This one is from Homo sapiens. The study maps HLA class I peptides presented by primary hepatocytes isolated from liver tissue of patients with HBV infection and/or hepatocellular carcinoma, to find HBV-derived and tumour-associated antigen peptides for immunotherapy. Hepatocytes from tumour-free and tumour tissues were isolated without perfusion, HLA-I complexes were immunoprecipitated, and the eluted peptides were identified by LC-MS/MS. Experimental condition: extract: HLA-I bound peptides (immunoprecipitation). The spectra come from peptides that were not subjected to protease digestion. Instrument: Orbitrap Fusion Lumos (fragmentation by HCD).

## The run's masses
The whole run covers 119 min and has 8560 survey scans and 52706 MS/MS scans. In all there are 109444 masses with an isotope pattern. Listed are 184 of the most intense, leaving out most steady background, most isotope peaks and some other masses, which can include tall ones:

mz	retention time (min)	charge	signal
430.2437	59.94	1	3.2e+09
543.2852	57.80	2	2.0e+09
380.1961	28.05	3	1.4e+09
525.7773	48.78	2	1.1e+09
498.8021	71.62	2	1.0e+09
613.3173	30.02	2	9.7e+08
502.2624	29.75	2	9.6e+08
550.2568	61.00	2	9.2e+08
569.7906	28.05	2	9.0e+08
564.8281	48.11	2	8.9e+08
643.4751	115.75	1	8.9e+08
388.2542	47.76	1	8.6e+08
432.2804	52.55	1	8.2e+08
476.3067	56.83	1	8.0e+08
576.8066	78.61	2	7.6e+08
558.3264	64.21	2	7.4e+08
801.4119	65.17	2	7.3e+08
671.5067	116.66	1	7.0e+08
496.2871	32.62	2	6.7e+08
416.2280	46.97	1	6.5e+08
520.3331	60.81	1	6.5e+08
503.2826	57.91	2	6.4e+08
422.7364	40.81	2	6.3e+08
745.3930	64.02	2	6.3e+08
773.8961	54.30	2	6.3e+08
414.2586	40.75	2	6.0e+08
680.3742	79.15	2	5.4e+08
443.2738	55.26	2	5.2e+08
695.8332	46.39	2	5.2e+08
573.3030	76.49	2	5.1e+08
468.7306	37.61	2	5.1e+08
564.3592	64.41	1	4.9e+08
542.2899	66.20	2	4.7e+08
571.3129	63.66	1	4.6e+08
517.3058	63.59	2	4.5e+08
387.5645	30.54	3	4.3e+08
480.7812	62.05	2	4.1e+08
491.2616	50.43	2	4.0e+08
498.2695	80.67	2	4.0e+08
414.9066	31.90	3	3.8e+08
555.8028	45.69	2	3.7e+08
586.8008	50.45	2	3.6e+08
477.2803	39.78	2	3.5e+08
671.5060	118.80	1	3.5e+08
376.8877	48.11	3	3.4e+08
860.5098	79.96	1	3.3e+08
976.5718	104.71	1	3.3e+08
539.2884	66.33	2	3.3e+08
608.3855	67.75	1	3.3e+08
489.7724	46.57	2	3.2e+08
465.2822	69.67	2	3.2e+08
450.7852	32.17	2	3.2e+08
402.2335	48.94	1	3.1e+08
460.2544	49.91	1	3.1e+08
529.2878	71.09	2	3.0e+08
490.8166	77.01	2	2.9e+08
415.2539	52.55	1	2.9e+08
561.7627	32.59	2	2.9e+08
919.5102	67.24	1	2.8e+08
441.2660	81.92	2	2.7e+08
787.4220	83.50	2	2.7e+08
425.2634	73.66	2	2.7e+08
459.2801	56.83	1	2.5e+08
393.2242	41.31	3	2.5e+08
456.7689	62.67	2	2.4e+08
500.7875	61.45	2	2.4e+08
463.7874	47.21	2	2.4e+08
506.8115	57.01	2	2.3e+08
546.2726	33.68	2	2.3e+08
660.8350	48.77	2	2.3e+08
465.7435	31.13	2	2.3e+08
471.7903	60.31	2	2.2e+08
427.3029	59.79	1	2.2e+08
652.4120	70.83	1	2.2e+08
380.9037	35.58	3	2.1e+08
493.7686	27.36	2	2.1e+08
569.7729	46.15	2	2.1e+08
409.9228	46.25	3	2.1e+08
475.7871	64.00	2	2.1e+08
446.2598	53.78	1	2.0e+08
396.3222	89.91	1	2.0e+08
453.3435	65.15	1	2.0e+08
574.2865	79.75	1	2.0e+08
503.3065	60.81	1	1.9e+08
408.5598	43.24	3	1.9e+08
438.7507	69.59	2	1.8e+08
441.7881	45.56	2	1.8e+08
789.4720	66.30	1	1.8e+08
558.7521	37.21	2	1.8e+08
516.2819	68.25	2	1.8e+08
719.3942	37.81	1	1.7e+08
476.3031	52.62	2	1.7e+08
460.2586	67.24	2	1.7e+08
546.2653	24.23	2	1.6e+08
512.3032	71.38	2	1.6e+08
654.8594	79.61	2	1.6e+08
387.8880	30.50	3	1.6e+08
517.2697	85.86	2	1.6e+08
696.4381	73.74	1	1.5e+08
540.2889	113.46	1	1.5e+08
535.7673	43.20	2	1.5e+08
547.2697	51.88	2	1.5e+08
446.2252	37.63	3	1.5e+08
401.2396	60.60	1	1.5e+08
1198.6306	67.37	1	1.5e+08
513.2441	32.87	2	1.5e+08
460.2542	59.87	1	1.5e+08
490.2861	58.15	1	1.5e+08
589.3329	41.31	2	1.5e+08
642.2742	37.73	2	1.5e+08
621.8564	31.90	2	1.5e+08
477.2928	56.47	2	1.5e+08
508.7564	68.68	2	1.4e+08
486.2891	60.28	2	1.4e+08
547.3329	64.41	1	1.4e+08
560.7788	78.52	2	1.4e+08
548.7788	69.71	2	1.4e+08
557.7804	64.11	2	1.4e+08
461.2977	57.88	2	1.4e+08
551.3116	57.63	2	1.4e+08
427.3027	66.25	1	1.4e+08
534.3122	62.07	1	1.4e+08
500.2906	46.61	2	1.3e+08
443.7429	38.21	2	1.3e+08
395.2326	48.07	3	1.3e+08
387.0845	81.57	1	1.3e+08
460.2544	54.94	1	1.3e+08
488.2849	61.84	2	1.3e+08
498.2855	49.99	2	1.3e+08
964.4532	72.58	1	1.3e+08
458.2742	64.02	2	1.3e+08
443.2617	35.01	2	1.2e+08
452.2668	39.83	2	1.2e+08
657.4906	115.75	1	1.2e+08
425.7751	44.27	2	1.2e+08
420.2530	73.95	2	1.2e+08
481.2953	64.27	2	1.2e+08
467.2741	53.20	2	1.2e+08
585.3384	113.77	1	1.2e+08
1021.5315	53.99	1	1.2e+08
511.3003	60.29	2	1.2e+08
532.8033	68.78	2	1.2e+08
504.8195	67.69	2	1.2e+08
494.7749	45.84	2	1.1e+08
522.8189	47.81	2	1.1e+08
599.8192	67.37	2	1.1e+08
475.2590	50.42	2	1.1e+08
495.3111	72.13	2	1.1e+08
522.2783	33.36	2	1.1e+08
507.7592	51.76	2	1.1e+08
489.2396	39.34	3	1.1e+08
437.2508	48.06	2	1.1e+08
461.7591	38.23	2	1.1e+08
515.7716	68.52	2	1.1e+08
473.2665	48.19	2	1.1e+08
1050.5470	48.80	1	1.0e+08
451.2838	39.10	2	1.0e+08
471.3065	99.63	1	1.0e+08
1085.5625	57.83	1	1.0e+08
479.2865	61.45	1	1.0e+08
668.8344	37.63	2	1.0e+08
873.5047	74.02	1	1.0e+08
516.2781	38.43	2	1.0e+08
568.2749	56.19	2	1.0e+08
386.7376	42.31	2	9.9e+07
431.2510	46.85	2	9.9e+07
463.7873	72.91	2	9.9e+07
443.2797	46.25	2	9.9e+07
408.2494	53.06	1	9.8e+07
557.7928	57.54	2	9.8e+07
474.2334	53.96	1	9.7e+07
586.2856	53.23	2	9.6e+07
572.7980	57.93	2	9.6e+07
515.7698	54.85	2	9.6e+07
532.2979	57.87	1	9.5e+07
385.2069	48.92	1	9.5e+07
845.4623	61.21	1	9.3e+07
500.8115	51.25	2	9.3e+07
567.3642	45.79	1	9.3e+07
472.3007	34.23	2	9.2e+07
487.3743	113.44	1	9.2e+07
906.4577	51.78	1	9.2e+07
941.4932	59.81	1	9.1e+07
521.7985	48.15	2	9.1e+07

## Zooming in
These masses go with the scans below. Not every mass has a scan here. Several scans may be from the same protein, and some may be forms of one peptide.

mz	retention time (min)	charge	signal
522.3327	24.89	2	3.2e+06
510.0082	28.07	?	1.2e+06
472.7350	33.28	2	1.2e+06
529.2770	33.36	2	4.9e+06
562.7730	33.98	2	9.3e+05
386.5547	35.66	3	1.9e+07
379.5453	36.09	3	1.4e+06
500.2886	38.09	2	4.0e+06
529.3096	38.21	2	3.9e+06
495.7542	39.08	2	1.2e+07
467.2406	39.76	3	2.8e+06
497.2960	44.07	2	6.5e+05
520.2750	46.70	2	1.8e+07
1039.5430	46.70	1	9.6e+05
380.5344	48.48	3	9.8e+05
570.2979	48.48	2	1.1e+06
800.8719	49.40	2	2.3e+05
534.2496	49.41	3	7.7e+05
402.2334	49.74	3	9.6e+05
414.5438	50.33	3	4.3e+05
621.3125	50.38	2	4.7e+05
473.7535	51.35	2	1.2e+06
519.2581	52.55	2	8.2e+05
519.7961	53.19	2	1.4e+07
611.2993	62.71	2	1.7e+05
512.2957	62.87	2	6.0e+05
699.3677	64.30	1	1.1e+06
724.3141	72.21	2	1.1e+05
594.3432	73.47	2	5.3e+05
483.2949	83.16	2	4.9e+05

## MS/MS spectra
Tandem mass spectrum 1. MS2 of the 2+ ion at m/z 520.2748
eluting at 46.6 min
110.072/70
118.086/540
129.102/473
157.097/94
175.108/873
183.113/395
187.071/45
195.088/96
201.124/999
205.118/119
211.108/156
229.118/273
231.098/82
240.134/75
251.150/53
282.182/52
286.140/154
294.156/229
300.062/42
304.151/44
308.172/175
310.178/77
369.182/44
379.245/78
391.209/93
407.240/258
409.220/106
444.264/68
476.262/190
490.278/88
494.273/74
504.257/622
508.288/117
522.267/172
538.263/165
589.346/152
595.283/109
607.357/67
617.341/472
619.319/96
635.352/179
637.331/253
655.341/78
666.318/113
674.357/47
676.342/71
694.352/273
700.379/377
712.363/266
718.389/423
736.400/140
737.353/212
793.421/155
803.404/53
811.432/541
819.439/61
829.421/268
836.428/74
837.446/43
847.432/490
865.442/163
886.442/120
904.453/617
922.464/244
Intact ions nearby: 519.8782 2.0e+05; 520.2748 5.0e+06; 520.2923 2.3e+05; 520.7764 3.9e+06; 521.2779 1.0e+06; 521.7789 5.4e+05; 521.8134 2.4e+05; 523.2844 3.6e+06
Explained peaks:
118.086	y1
175.108	y2
304.151	y3
655.341	y6
712.363	y7
811.432	y8
229.118	b2
522.267	b5
635.352	b6
736.400	b7
865.442	b8
922.464	b9
157.097	y2-H2O
286.140	y3-H2O
637.331	y6-H2O
694.352	y7-H2O
793.421	y8-H2O
211.108	b2-H2O
310.178	b3-H2O
504.257	b5-H2O
617.341	b6-H2O
718.389	b7-H2O
847.432	b8-H2O
904.453	b9-H2O
201.124	a2
494.273	a5
607.357	a6
837.446	a8
187.071	internal-EG
195.088	internal-GH
231.098	internal-TE
251.150	internal-HI
294.156	internal-VGH
308.172	internal-GHI
407.240	internal-VGHI
409.220	internal-GHIT
110.072	imm(H)
Best match: EVVGHITEGV
Match confidence: secure
Alternatives: none found

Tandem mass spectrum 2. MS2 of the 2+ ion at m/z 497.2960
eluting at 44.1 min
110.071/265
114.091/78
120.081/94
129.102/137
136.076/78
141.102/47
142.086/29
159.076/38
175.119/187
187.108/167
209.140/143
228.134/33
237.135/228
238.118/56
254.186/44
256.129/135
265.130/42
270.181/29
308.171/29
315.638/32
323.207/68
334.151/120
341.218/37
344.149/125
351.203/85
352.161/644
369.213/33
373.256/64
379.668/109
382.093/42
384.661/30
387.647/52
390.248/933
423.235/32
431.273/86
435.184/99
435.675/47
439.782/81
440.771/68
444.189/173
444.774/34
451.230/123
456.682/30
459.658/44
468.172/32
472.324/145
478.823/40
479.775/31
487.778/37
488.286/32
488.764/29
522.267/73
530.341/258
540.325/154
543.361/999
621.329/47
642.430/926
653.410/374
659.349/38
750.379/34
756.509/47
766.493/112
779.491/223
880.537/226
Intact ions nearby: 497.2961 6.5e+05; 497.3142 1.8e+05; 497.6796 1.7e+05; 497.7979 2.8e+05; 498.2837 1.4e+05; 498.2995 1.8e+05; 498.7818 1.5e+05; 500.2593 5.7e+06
Explained peaks:
175.119	y1
373.256	y3
472.324	y4
543.361	y5
642.430	y6
779.491	y7
390.248	y7^2
439.782	y8^2
352.161	b3
451.230	b4
522.267	b5
431.273	y8-NH3^2
334.151	b3-H2O
187.108	a2
423.235	a4
488.286	precursor-H2O^2
209.140	internal-VH-CO
237.135	internal-VH
270.181	internal-VAV
308.171	internal-HVA
110.071	imm(H)
Best match: DVHVAVVVR
Match confidence: secure
Alternatives: none found

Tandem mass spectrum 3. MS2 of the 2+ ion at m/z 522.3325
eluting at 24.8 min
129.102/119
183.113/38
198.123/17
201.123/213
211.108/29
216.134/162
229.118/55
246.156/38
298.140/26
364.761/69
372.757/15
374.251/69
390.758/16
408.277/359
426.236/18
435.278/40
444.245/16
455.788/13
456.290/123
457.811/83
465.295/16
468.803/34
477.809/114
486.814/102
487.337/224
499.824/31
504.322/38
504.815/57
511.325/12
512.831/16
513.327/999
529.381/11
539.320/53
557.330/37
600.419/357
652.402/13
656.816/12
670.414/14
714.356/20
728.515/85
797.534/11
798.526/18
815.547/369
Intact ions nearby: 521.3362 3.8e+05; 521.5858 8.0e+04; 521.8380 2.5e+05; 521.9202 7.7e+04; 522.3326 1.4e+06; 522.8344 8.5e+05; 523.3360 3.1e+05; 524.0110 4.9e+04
Explained peaks:
246.156	y2
374.251	y3
487.337	y4
600.419	y5
728.515	y6
364.761	y6^2
815.547	y7
408.277	y7^2
457.811	y8^2
229.118	b2
444.245	b4
557.330	b5
670.414	b6
477.809	b8^2
797.534	y7-H2O
798.526	y7-NH3
211.108	b2-H2O
298.140	b3-H2O
426.236	b4-H2O
539.320	b5-H2O
652.402	b6-H2O
468.803	b8-H2O^2
201.123	a2
513.327	precursor-H2O^2
198.123	internal-SK-H2O
216.134	internal-SK
Best match: EVSKIIKRA
Match confidence: secure
Alternatives: none found

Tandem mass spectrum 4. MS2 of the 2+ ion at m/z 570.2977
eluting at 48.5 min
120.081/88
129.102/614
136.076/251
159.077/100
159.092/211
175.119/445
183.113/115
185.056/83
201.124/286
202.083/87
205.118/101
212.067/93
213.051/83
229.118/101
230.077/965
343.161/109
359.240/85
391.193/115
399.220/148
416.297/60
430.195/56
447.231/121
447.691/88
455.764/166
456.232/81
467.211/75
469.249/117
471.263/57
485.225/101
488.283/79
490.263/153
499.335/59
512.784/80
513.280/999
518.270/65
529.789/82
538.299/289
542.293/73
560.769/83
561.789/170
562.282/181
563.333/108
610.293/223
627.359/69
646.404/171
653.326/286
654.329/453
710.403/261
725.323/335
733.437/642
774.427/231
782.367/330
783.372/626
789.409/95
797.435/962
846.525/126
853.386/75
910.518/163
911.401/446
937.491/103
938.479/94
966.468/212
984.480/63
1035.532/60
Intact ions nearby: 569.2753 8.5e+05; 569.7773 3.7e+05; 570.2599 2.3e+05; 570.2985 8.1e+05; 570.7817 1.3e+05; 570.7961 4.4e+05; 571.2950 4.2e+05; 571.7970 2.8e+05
Explained peaks:
175.119	y1
416.297	y3
563.333	y4
710.403	y5
797.435	y6
399.220	y6^2
910.518	y7
455.764	y7^2
512.784	y8^2
230.077	b2
343.161	b3
430.195	b4
499.335	y4-CH4SO
646.404	y5-CH4SO
733.437	y6-CH4SO
846.525	y7-CH4SO
212.067	b2-H2O
213.051	b2-NH3
202.083	a2
538.299	precursor-CH4SO^2
561.789	precursor-NH3^2
120.081	imm(F)
Best match: DNISFM(+15.99)LKR
Match confidence: secure
Alternatives: none found

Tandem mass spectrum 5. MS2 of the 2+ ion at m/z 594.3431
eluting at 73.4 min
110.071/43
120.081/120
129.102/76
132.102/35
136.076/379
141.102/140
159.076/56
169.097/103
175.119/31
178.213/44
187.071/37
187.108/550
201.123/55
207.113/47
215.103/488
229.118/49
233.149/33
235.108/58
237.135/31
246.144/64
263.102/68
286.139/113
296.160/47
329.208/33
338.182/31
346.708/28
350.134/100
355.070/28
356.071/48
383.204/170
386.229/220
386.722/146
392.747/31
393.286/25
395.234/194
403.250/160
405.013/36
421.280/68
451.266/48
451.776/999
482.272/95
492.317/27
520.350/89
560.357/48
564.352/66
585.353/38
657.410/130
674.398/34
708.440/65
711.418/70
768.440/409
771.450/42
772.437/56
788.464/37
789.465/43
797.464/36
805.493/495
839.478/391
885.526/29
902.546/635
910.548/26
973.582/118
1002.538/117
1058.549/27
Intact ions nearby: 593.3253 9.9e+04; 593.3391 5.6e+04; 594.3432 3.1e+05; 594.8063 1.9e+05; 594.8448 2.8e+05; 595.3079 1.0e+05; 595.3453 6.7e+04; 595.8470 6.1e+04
Explained peaks:
132.102	y1
246.144	y2
383.204	y3
482.272	y4
708.440	y6
403.250	y7^2
902.546	y8
451.776	y8^2
973.582	y9
215.103	b2
286.139	b3
229.118	y2-NH3
788.464	y7-NH3
885.526	y8-NH3
187.108	a2
141.102	internal-AP-CO
169.097	internal-AP
237.135	internal-VH
421.280	internal-PPLI
520.350	internal-PPLIV
560.357	internal-PLIVH
657.410	internal-PPLIVH
674.398	internal-PLIVHN
110.071	imm(H)
Best match: DVAPPLIVHNI
Match confidence: secure
Alternatives: none found
Another precursor seems to contribute: DAYAGFIIYR (2+), giving y1 175.119, b2 187.071, y2 338.182, b3 350.134, y3 451.266, y4 564.352, y5 711.418, y6 768.440, y7 839.478, y8 1002.538

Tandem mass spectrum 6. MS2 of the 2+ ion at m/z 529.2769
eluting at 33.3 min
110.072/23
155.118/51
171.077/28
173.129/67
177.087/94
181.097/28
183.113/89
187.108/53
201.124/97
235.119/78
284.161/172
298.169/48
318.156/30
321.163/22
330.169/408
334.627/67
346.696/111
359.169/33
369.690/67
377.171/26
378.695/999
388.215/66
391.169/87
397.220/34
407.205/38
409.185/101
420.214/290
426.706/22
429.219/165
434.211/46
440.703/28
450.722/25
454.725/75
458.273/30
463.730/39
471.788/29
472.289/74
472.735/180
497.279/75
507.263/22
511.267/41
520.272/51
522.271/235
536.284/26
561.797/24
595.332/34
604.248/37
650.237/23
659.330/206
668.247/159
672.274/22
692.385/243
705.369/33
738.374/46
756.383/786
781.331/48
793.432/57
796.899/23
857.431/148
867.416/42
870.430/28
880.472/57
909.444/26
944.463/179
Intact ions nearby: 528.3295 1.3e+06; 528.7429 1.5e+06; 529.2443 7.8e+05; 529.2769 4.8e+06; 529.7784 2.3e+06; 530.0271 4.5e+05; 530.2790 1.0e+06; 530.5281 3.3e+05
Explained peaks:
409.185	y3
522.271	y4
659.330	y5
330.169	y5^2
756.383	y6
378.695	y6^2
857.431	y7
429.219	y7^2
944.463	y8
472.735	y8^2
201.124	b2
536.284	b5
458.273	y4-CH4SO
595.332	y5-CH4SO
298.169	y5-CH4SO^2
321.163	y5-H2O^2
692.385	y6-CH4SO
738.374	y6-H2O
346.696	y6-CH4SO^2
369.690	y6-H2O^2
793.432	y7-CH4SO
397.220	y7-CH4SO^2
420.214	y7-H2O^2
463.730	y8-H2O^2
183.113	b2-H2O
284.161	b3-H2O
173.129	a2
497.279	precursor-CH4SO^2
520.272	precursor-H2O^2
235.119	internal-PH
110.072	imm(H)
Best match: ISTPHIRSM(+15.99)
Match confidence: secure
Alternatives: none found

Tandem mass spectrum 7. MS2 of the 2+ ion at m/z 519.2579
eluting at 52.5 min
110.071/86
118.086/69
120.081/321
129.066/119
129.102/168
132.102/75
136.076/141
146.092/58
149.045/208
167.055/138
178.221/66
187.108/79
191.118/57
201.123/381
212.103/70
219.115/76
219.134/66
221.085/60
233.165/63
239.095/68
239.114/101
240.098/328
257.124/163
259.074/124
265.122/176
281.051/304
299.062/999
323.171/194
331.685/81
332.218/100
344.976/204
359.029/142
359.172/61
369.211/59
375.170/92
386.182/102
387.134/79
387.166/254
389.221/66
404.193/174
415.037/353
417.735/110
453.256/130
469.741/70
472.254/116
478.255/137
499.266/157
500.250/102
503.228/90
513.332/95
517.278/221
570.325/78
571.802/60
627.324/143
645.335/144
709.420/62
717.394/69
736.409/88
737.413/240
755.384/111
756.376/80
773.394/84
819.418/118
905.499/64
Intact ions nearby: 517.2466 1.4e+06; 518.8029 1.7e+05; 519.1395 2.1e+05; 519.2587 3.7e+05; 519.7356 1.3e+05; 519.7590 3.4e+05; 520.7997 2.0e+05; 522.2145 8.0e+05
Explained peaks:
118.086	y1
265.122	y2
257.124	b2
404.193	b3
517.278	b4
645.335	b5
773.394	b6
201.123	y2-CH4SO
375.170	y3-H2O
503.228	y4-H2O
570.325	y5-CH4SO
717.394	y6-CH4SO
239.114	b2-H2O
240.098	b2-NH3
386.182	b3-H2O
387.166	b3-NH3
499.266	b4-H2O
500.250	b4-NH3
627.324	b5-H2O
755.384	b6-H2O
389.221	internal-QFI
120.081	imm(F)
Best match: QQFIQQM(+15.99)V
Match confidence: secure
Alternatives: none found

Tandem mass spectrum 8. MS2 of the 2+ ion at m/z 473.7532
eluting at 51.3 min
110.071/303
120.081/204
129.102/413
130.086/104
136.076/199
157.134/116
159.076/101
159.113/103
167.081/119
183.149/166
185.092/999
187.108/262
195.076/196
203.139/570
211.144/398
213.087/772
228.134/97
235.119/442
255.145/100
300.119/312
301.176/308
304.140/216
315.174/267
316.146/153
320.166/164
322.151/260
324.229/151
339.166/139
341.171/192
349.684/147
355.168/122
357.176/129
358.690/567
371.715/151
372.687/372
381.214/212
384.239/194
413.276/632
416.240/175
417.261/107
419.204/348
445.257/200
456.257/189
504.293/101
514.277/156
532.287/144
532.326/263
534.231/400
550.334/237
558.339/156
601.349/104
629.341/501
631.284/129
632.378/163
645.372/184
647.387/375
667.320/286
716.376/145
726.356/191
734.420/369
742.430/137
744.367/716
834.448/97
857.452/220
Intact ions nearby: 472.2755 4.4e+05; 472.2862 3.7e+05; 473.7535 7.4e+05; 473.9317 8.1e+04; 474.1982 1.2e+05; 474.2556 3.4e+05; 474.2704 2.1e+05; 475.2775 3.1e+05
Explained peaks:
203.139	y2
413.276	y4
550.334	y5
647.387	y6
734.420	y7
416.240	y8^2
213.087	b2
300.119	b3
534.231	b5
631.284	b6
316.146	b6^2
744.367	b7
372.687	b7^2
857.452	b8
195.076	b2-H2O
726.356	b7-H2O
185.092	a2
716.376	a7
183.149	internal-PL-CO
211.144	internal-PL
235.119	internal-PH
304.140	internal-SPH-H2O
322.151	internal-SPH
324.229	internal-PLL
419.204	internal-PSPH
445.257	internal-PHPL
558.339	internal-PHPLL
629.341	internal-PSPHPL
110.071	imm(H)
Best match: DPSPHPLLA
Match confidence: secure
Alternatives: none found

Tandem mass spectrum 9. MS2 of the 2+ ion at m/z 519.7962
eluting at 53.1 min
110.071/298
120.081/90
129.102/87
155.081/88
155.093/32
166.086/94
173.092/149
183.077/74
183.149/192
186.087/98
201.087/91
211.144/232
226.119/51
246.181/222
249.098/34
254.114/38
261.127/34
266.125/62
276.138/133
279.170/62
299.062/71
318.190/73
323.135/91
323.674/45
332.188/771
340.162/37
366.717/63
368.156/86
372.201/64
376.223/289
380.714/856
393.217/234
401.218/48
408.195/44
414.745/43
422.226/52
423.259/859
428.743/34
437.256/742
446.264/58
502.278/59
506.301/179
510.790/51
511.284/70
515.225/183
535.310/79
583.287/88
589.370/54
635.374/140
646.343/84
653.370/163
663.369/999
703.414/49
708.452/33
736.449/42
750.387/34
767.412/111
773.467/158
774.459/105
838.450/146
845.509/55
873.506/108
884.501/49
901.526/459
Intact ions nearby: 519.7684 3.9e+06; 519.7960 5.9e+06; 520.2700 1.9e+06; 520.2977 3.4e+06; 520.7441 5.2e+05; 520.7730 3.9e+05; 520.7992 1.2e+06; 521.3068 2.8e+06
Explained peaks:
166.086	y1
279.170	y2
376.223	y3
773.467	y6
901.526	y7
266.125	b2
422.226	b3
535.310	b4
663.369	b5
332.188	b5^2
380.714	b6^2
873.506	b7
437.256	b7^2
884.501	y7-NH3
249.098	b2-NH3
646.343	b5-NH3
323.674	b5-NH3^2
372.201	b6-NH3^2
428.743	b7-NH3^2
635.374	a5
845.509	a7
510.790	precursor-H2O^2
511.284	precursor-NH3^2
183.149	internal-PL-CO
211.144	internal-PL
226.119	internal-QP
110.071	imm(H)
120.081	imm(F)
Best match: HQRLQPLF
Match confidence: secure
Alternatives: none found

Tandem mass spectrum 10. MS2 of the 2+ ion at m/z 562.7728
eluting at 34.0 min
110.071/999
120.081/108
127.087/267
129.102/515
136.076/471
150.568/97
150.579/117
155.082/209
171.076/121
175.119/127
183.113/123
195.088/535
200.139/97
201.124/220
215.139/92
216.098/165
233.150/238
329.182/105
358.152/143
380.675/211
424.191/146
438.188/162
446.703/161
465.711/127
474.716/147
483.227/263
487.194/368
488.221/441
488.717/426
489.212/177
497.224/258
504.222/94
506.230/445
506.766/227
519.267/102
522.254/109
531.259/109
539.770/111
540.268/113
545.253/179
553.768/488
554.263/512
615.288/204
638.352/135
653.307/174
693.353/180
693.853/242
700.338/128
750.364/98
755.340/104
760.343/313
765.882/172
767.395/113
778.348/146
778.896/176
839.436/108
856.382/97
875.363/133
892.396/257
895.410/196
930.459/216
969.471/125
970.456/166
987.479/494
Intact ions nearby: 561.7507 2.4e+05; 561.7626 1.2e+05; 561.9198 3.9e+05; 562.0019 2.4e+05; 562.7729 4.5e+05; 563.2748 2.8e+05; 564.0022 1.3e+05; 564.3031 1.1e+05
Explained peaks:
233.150	y2
638.352	y5
767.395	y6
930.459	y7
987.479	y8
195.088	b2
358.152	b3
487.194	b4
615.288	b5
778.348	b6
892.396	b7
446.703	b7^2
497.224	b8^2
215.139	y2-H2O
329.182	y3-H2O
750.364	y6-NH3
969.471	y8-H2O
970.456	y8-NH3
760.343	b6-H2O
380.675	b6-H2O^2
875.363	b7-NH3
438.188	b7-NH3^2
488.221	b8-H2O^2
488.717	b8-NH3^2
553.768	precursor-H2O^2
554.263	precursor-NH3^2
216.098	internal-NT
110.071	imm(H)
136.076	imm(Y)
Best match: HGYEKYNTI
Match confidence: secure
Alternatives: none found

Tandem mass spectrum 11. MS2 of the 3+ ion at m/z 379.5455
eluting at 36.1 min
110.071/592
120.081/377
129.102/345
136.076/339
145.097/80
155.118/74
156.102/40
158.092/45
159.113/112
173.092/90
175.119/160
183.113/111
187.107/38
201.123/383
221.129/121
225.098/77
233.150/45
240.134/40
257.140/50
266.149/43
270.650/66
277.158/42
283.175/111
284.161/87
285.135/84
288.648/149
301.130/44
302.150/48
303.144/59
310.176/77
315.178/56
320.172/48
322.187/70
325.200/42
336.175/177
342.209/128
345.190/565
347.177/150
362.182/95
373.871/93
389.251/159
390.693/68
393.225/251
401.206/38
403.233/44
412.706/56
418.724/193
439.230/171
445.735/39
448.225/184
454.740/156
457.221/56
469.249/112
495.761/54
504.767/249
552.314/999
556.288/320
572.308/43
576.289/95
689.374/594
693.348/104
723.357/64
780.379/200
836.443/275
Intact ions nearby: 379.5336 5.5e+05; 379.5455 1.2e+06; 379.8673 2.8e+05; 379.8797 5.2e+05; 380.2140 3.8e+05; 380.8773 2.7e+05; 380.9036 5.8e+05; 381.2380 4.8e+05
Explained peaks:
233.150	y2
389.251	y3
552.314	y4
689.374	y5
345.190	y5^2
836.443	y6
418.724	y6^2
469.249	y7^2
504.767	y8^2
495.761	y8-H2O^2
183.113	b2-NH3
283.175	b3-H2O
284.161	b3-NH3
373.871	precursor-NH3^3
145.097	internal-AT-CO
173.092	internal-AT
257.140	internal-FH-CO
285.135	internal-FH
301.130	internal-HY
320.172	internal-YR
457.221	internal-ATFH
110.071	imm(H)
120.081	imm(F)
136.076	imm(Y)
Best match: KATFHYRTL
Match confidence: secure
Alternatives: none found
Another precursor seems to contribute: DIKSHYAFR (3+), giving y1 175.119, y2 322.187, y3 393.225, y4 556.288, y5 693.348, y6 780.379

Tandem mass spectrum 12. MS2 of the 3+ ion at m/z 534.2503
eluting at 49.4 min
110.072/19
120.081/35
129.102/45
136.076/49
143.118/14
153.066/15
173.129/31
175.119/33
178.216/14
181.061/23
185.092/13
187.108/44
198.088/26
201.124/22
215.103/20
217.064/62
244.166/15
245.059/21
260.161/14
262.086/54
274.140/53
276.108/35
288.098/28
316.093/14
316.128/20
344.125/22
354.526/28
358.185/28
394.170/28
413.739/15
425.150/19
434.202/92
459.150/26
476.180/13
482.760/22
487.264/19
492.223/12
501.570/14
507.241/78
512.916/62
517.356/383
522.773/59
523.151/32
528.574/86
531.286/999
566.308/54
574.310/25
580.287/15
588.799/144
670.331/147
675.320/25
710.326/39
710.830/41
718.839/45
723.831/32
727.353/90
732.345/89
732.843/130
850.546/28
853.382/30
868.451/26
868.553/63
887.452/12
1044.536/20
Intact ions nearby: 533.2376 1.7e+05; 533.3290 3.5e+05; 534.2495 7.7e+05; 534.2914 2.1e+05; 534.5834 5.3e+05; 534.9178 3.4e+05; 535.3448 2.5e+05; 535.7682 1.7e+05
Explained peaks:
175.119	y1
566.308	y4
482.760	y7^2
531.286	y8^2
588.799	y9^2
670.331	y10^2
727.353	y11^2
262.086	b2
425.150	b3
1044.536	y8-NH3
522.773	y8-NH3^2
580.287	y9-NH3^2
718.839	y11-NH3^2
198.088	b2-CH4SO
245.059	b2-NH3
476.180	b4-CH4SO
523.151	b4-NH3
512.916	precursor-CH4SO^3
528.574	precursor-NH3^3
120.081	imm(F)
136.076	imm(Y)
Best match: M(+15.99)NYDPNQRPFFR
Match confidence: secure
Alternatives: none found

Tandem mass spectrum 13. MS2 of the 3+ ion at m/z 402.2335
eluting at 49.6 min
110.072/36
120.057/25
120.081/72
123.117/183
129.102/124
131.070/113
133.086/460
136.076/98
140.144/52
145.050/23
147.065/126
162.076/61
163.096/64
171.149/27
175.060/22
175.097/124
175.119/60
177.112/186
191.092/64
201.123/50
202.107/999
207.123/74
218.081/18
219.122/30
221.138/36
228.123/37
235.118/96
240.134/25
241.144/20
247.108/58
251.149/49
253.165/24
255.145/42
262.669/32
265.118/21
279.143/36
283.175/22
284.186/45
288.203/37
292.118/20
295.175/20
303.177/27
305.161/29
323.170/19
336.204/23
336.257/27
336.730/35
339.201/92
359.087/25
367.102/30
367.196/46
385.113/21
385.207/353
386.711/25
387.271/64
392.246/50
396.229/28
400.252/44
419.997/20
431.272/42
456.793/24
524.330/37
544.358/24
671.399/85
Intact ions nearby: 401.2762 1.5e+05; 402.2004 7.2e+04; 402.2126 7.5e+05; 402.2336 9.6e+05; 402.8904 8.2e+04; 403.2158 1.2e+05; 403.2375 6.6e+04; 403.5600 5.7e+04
Explained peaks:
175.119	y1
288.203	y2
387.271	y3
524.330	y4
262.669	y4^2
671.399	y5
336.204	y5^2
400.252	y6^2
456.793	y7^2
265.118	a2
396.229	precursor-H2O^3
110.072	imm(H)
120.081	imm(F)
136.076	imm(Y)
Best match: EYLKFHVIR
Match confidence: probable
Alternatives: none found

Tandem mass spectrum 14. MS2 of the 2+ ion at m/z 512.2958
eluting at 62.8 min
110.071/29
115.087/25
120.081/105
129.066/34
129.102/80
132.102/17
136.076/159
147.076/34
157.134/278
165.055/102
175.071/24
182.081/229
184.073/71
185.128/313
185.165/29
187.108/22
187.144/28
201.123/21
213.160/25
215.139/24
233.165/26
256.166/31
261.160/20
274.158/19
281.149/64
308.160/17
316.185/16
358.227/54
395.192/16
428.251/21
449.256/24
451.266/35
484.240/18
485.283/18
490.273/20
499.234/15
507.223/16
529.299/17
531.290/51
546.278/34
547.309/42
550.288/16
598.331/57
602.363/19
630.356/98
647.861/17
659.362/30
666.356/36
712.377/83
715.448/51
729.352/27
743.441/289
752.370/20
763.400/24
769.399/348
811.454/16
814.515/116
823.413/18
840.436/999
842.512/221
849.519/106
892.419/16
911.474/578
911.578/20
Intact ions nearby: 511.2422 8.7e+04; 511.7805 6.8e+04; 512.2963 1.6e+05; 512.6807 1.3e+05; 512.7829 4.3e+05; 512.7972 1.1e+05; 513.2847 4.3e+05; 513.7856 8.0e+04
Explained peaks:
182.081	y1
281.149	y2
849.519	y7
175.071	b2
531.290	b5
630.356	b6
743.441	b7
842.512	b8
147.076	a2
602.363	a6
715.448	a7
814.515	a8
136.076	imm(Y)
Best match: SSSLRVLVY
Match confidence: probable
Alternatives: none found

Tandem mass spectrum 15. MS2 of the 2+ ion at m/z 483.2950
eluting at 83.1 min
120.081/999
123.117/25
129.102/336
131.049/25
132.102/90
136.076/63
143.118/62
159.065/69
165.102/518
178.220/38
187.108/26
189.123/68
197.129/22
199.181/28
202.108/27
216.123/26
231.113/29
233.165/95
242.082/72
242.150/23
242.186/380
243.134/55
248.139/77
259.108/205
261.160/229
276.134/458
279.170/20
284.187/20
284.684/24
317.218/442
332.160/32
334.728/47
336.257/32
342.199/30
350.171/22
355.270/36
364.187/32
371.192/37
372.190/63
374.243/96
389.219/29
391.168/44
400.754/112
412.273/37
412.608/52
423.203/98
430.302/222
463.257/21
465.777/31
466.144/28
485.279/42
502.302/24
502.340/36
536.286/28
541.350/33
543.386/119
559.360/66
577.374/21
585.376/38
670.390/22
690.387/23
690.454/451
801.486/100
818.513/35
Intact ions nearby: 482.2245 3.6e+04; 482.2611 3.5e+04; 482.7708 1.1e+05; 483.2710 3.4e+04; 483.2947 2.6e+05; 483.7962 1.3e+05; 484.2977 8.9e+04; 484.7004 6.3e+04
Explained peaks:
132.102	y1
189.123	y2
317.218	y3
430.302	y4
543.386	y5
690.454	y6
818.513	y7
276.134	b2
423.203	b3
536.286	b4
801.486	y7-NH3
259.108	b2-NH3
248.139	a2
233.165	internal-FI-CO
242.186	internal-LK
261.160	internal-FI
355.270	internal-ILK
374.243	internal-FIL
389.219	internal-QFI
502.302	internal-QFIL
502.340	internal-FILK
120.081	imm(F)
Best match: FQFILKGI
Match confidence: secure
Alternatives: none found

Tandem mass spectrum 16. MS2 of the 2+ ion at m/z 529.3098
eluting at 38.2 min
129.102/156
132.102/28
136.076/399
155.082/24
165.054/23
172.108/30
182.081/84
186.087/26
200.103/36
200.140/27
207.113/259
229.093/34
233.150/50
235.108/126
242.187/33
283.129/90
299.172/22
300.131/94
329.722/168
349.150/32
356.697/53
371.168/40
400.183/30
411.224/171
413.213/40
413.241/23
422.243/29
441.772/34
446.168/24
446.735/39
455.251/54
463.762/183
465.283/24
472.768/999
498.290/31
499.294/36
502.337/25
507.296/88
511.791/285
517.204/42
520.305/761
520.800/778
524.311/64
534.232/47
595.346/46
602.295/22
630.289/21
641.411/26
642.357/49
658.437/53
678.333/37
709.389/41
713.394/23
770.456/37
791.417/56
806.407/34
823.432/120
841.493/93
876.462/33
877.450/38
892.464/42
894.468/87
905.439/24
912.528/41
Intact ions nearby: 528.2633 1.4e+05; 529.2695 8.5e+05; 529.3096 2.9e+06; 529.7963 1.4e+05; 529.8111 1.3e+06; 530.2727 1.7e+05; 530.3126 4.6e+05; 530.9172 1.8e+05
Explained peaks:
132.102	y1
233.150	y2
502.337	y4
658.437	y5
329.722	y5^2
465.283	y8^2
200.103	b2
400.183	b4
356.697	b6^2
413.241	b7^2
463.762	b8^2
641.411	y5-NH3
770.456	y6-NH3
841.493	y7-NH3
912.528	y8-NH3
455.251	b8-NH3^2
172.108	a2
520.305	precursor-H2O^2
520.800	precursor-NH3^2
Best match: QAAERRLTL
Match confidence: secure
Alternatives: none found
Another precursor seems to contribute: YANNAIKTY (2+), giving y1 182.081, b2 235.108, y2 283.129, b3 349.150, y3 411.224, y4 524.311, b5 534.232, y5 595.346, y6 709.389, y7 823.432, b8 876.462, y8 894.468

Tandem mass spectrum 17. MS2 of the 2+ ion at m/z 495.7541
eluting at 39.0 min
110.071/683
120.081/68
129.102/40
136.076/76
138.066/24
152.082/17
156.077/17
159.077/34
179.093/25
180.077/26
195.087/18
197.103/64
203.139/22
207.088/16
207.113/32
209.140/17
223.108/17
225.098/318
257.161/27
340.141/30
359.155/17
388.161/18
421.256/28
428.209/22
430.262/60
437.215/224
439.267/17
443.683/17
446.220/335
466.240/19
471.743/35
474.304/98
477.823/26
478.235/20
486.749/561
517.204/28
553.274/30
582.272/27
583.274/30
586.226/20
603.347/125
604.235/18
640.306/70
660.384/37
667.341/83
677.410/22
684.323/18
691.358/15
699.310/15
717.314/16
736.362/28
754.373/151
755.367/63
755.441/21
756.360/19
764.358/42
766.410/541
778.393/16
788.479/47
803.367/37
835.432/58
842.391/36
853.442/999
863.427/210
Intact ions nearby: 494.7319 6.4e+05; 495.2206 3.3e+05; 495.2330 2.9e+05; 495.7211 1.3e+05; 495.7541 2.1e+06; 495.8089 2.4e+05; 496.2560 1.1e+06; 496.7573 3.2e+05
Explained peaks:
474.304	y4
603.347	y5
766.410	y6
853.442	y7
225.098	b2
388.161	b3
517.204	b4
604.235	b5
717.314	b6
437.215	b7^2
257.161	y2-NH3
835.432	y7-H2O
207.088	b2-H2O
586.226	b5-H2O
699.310	b6-H2O
428.209	b7-H2O^2
197.103	a2
486.749	precursor-H2O^2
110.071	imm(H)
136.076	imm(Y)
Best match: HSYESLRV
Match confidence: secure
Alternatives: none found

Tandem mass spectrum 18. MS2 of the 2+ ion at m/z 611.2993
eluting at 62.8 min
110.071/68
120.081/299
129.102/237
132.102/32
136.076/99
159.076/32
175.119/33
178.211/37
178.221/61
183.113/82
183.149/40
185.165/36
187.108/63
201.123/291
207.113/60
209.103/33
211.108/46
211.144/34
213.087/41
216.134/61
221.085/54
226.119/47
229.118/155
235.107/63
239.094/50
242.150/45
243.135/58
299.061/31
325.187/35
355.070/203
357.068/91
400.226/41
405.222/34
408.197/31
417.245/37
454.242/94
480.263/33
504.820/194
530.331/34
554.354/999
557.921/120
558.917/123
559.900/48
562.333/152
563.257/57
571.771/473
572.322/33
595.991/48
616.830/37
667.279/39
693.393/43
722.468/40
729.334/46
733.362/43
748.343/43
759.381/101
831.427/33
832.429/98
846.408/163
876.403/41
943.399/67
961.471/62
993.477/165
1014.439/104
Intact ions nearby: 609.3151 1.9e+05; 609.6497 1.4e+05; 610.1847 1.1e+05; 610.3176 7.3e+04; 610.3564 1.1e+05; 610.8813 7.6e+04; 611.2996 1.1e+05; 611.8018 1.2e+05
Explained peaks:
454.242	y4
759.381	y7
846.408	y8
993.477	y9
229.118	b2
211.108	b2-H2O
201.123	a2
408.197	internal-AHAQ
110.071	imm(H)
120.081	imm(F)
Best match: EVFSSFAHAQV
Match confidence: probable
Alternatives: none found

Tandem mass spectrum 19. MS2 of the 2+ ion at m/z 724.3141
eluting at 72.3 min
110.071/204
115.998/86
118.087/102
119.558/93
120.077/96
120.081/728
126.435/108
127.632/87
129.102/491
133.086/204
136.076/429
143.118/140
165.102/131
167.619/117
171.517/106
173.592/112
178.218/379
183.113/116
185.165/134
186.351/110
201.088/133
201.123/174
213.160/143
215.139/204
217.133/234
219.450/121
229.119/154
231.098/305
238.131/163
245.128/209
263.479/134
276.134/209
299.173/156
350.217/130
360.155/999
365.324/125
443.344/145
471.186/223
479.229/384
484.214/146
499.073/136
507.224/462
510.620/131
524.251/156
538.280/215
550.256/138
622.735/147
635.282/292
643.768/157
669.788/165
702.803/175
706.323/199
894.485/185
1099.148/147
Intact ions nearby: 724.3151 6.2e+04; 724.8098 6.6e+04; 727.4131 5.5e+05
Explained peaks: -
Best match: no reliable match

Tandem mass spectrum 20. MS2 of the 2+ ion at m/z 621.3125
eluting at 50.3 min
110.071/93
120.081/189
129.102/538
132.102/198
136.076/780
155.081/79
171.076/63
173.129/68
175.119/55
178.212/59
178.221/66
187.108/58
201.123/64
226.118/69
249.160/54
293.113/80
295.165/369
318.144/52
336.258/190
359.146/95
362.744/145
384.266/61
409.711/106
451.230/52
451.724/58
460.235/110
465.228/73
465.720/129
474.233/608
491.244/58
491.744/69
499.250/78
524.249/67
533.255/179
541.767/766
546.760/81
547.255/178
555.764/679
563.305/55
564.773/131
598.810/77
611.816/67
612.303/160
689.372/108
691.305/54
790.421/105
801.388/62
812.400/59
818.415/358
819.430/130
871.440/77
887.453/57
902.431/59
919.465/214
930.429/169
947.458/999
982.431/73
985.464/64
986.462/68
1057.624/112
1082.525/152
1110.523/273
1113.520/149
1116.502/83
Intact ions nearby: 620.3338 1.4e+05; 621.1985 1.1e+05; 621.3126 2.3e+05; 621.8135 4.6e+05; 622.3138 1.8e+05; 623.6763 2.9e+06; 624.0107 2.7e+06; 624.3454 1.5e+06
Explained peaks:
132.102	y1
295.165	y2
985.464	y7
1113.520	y8
689.372	b5
818.415	b6
409.711	b6^2
947.458	b7
474.233	b7^2
1110.523	b8
555.764	b8^2
801.388	b6-NH3
930.429	b7-NH3
465.228	b7-H2O^2
465.720	b7-NH3^2
546.760	b8-H2O^2
547.255	b8-NH3^2
790.421	a6
919.465	a7
1082.525	a8
612.303	precursor-H2O^2
293.113	internal-EY
120.081	imm(F)
136.076	imm(Y)
986.462	y7 iso1
Best match: KQREFEEYI
Match confidence: secure
Alternatives: none found

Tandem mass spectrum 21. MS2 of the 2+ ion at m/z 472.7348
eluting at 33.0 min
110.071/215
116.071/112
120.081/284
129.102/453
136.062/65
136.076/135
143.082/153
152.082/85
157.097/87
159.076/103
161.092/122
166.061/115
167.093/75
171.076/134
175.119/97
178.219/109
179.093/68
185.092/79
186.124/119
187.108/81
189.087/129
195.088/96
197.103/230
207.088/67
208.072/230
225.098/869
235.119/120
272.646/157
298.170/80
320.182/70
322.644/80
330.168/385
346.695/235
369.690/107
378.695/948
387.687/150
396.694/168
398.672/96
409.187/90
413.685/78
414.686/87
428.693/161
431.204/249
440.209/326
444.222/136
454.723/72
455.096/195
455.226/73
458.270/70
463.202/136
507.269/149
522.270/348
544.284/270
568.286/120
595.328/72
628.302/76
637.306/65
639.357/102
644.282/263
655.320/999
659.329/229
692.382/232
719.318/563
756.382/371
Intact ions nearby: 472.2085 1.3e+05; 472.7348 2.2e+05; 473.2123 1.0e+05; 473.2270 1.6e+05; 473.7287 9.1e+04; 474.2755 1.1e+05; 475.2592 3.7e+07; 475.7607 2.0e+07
Against scan 6, the neutral mass is about 113.08 Da lighter. The peaks in common include that scan's y3, y4, y5, y5^2, y6 and y6^2.
Explained peaks:
409.187	y3
522.270	y4
659.329	y5
330.168	y5^2
756.382	y6
378.695	y6^2
189.087	b2
692.382	b6
346.695	b6^2
458.270	y4-CH4SO
595.328	y5-CH4SO
298.170	y5-CH4SO^2
369.690	y6-H2O^2
171.076	b2-H2O
161.092	a2
110.071	imm(H)
Best match: STPHIRSM(+15.99)
Match confidence: probable
Alternatives: none found

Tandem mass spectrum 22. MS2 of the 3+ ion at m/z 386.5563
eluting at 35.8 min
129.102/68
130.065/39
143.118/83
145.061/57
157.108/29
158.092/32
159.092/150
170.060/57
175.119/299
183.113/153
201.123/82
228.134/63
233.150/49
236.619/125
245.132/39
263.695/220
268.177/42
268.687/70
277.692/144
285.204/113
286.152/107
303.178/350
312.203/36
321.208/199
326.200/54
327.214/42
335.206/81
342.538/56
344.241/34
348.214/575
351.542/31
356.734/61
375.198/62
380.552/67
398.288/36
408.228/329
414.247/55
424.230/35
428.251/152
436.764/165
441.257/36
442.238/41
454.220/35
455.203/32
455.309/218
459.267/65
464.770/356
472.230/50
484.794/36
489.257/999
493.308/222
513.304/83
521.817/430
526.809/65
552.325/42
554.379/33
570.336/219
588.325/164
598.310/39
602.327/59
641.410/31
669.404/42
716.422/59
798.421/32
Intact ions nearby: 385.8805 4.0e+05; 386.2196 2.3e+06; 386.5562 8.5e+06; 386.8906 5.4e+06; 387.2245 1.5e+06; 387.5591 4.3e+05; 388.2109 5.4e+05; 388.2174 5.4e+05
Explained peaks:
175.119	y1
303.178	y2
489.257	y3
245.132	y3^2
588.325	y4
716.422	y5
436.764	y6^2
493.308	y7^2
521.817	y8^2
348.214	y8^3
442.238	b4
570.336	b5
669.404	b6
335.206	b6^2
157.108	y1-H2O
158.092	y1-NH3
286.152	y2-NH3
472.230	y3-NH3
236.619	y3-NH3^2
484.794	y7-NH3^2
513.304	y8-NH3^2
424.230	b4-H2O
552.325	b5-H2O
326.200	b6-H2O^2
145.061	a2
414.247	a4
641.410	a6
380.552	precursor-H2O^3
285.204	internal-RK
327.214	internal-GIR
398.288	internal-IRK
455.309	internal-GIRK
159.092	imm(W)
Best match: DGIRKVWQR
Match confidence: secure
Alternatives: none found

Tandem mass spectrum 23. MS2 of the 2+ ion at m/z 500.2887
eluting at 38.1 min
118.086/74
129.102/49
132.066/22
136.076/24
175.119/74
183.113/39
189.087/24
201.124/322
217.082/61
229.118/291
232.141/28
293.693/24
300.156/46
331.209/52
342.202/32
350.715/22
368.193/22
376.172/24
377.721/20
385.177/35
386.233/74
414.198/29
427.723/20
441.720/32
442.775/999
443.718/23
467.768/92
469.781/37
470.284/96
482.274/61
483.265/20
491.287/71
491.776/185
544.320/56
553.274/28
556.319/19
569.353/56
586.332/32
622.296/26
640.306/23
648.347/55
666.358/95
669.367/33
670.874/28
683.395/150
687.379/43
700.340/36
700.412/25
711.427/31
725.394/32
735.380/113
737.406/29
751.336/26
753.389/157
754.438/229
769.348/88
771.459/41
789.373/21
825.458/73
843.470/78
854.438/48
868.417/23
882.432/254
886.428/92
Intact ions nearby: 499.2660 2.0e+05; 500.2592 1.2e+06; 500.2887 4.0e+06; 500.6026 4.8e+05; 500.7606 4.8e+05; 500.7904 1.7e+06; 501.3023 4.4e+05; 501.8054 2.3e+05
Explained peaks:
175.119	y1
232.141	y2
331.209	y3
293.693	y5^2
350.715	y6^2
771.459	y7
386.233	y7^2
442.775	y8^2
229.118	b2
300.156	b3
414.198	b4
669.367	b6
825.458	b8
470.284	y4-NH3
569.353	y5-NH3
683.395	y6-NH3
342.202	y6-NH3^2
754.438	y7-NH3
377.721	y7-NH3^2
201.124	a2
491.287	precursor-H2O^2
491.776	precursor-NH3^2
Best match: DLANVRVGR
Match confidence: secure
Alternatives: none found
Another precursor seems to contribute: LPRDPSSEV (2+), giving y1 118.086, b4 482.274, b6 666.358, b7 753.389, y7 789.373, b8 882.432, y8 886.428

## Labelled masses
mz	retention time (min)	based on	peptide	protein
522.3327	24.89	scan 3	EVSKIIKRA	OGA
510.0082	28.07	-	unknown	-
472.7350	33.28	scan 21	STPHIRSM(+15.99)	STAB2
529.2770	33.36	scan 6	ISTPHIRSM(+15.99)	STAB2
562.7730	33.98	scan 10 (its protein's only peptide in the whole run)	HGYEKYNTI	CHD9 (rests on one peptide)
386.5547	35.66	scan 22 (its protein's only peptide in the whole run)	DGIRKVWQR	ASAP1 (rests on one peptide)
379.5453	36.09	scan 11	KATFHYRTL	AIP
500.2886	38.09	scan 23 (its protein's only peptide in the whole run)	DLANVRVGR	DCTN5 (rests on one peptide)
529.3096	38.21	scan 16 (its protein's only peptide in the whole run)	QAAERRLTL	F12 (rests on one peptide)
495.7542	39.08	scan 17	HSYESLRV	ECH1
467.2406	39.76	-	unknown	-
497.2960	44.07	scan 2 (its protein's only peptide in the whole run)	DVHVAVVVR	ENOPH1 (rests on one peptide)
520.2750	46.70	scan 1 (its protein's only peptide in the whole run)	EVVGHITEGV	COG6 (rests on one peptide)
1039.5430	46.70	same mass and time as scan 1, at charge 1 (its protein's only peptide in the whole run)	EVVGHITEGV	COG6 (rests on one peptide)
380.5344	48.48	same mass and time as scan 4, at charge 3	DNISFM(+15.99)LKR	JAK1
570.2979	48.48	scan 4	DNISFM(+15.99)LKR	JAK1
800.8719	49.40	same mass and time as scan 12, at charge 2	M(+15.99)NYDPNQRPFFR	JAK1
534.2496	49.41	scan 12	M(+15.99)NYDPNQRPFFR	JAK1
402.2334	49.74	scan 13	EYLKFHVIR	STAB2
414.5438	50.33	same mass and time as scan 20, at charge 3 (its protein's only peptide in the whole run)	KQREFEEYI	TCERG1 (rests on one peptide)
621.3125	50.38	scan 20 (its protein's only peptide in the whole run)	KQREFEEYI	TCERG1 (rests on one peptide)
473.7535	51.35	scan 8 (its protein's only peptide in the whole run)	DPSPHPLLA	BATF2 (rests on one peptide)
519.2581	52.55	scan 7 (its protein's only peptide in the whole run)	QQFIQQM(+15.99)V	UBQLN2 (rests on one peptide)
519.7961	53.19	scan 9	HQRLQPLF	HID1
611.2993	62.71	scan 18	EVFSSFAHAQV	OGA
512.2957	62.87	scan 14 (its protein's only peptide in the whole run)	SSSLRVLVY	SHPRH (rests on one peptide)
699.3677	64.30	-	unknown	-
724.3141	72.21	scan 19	unknown	-
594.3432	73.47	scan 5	DVAPPLIVHNI	JAK1
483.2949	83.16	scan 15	FQFILKGI	HID1

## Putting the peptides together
- Scans 3 and 18: 2 peptides of Protein O-GlcNAcase (OGA, O60502). These scans cover residues 186-196 and 266-274 of its 916 residues.
- Scans 4, 5 and 12: 3 peptides of Tyrosine-protein kinase JAK1 (JAK1, P23458). These scans cover residues 426-436, 534-542 and 828-839 of its 1154 residues.
- Scans 6, 13 and 21: 3 peptides of Stabilin-2 (STAB2, Q8WWQ8). These scans cover residues 603-611 and 1809-1817 of its 2551 residues.
- Scans 9 and 15: 2 peptides of Protein HID1 (HID1, Q8IV36). These scans cover residues 338-345 and 474-481 of its 788 residues.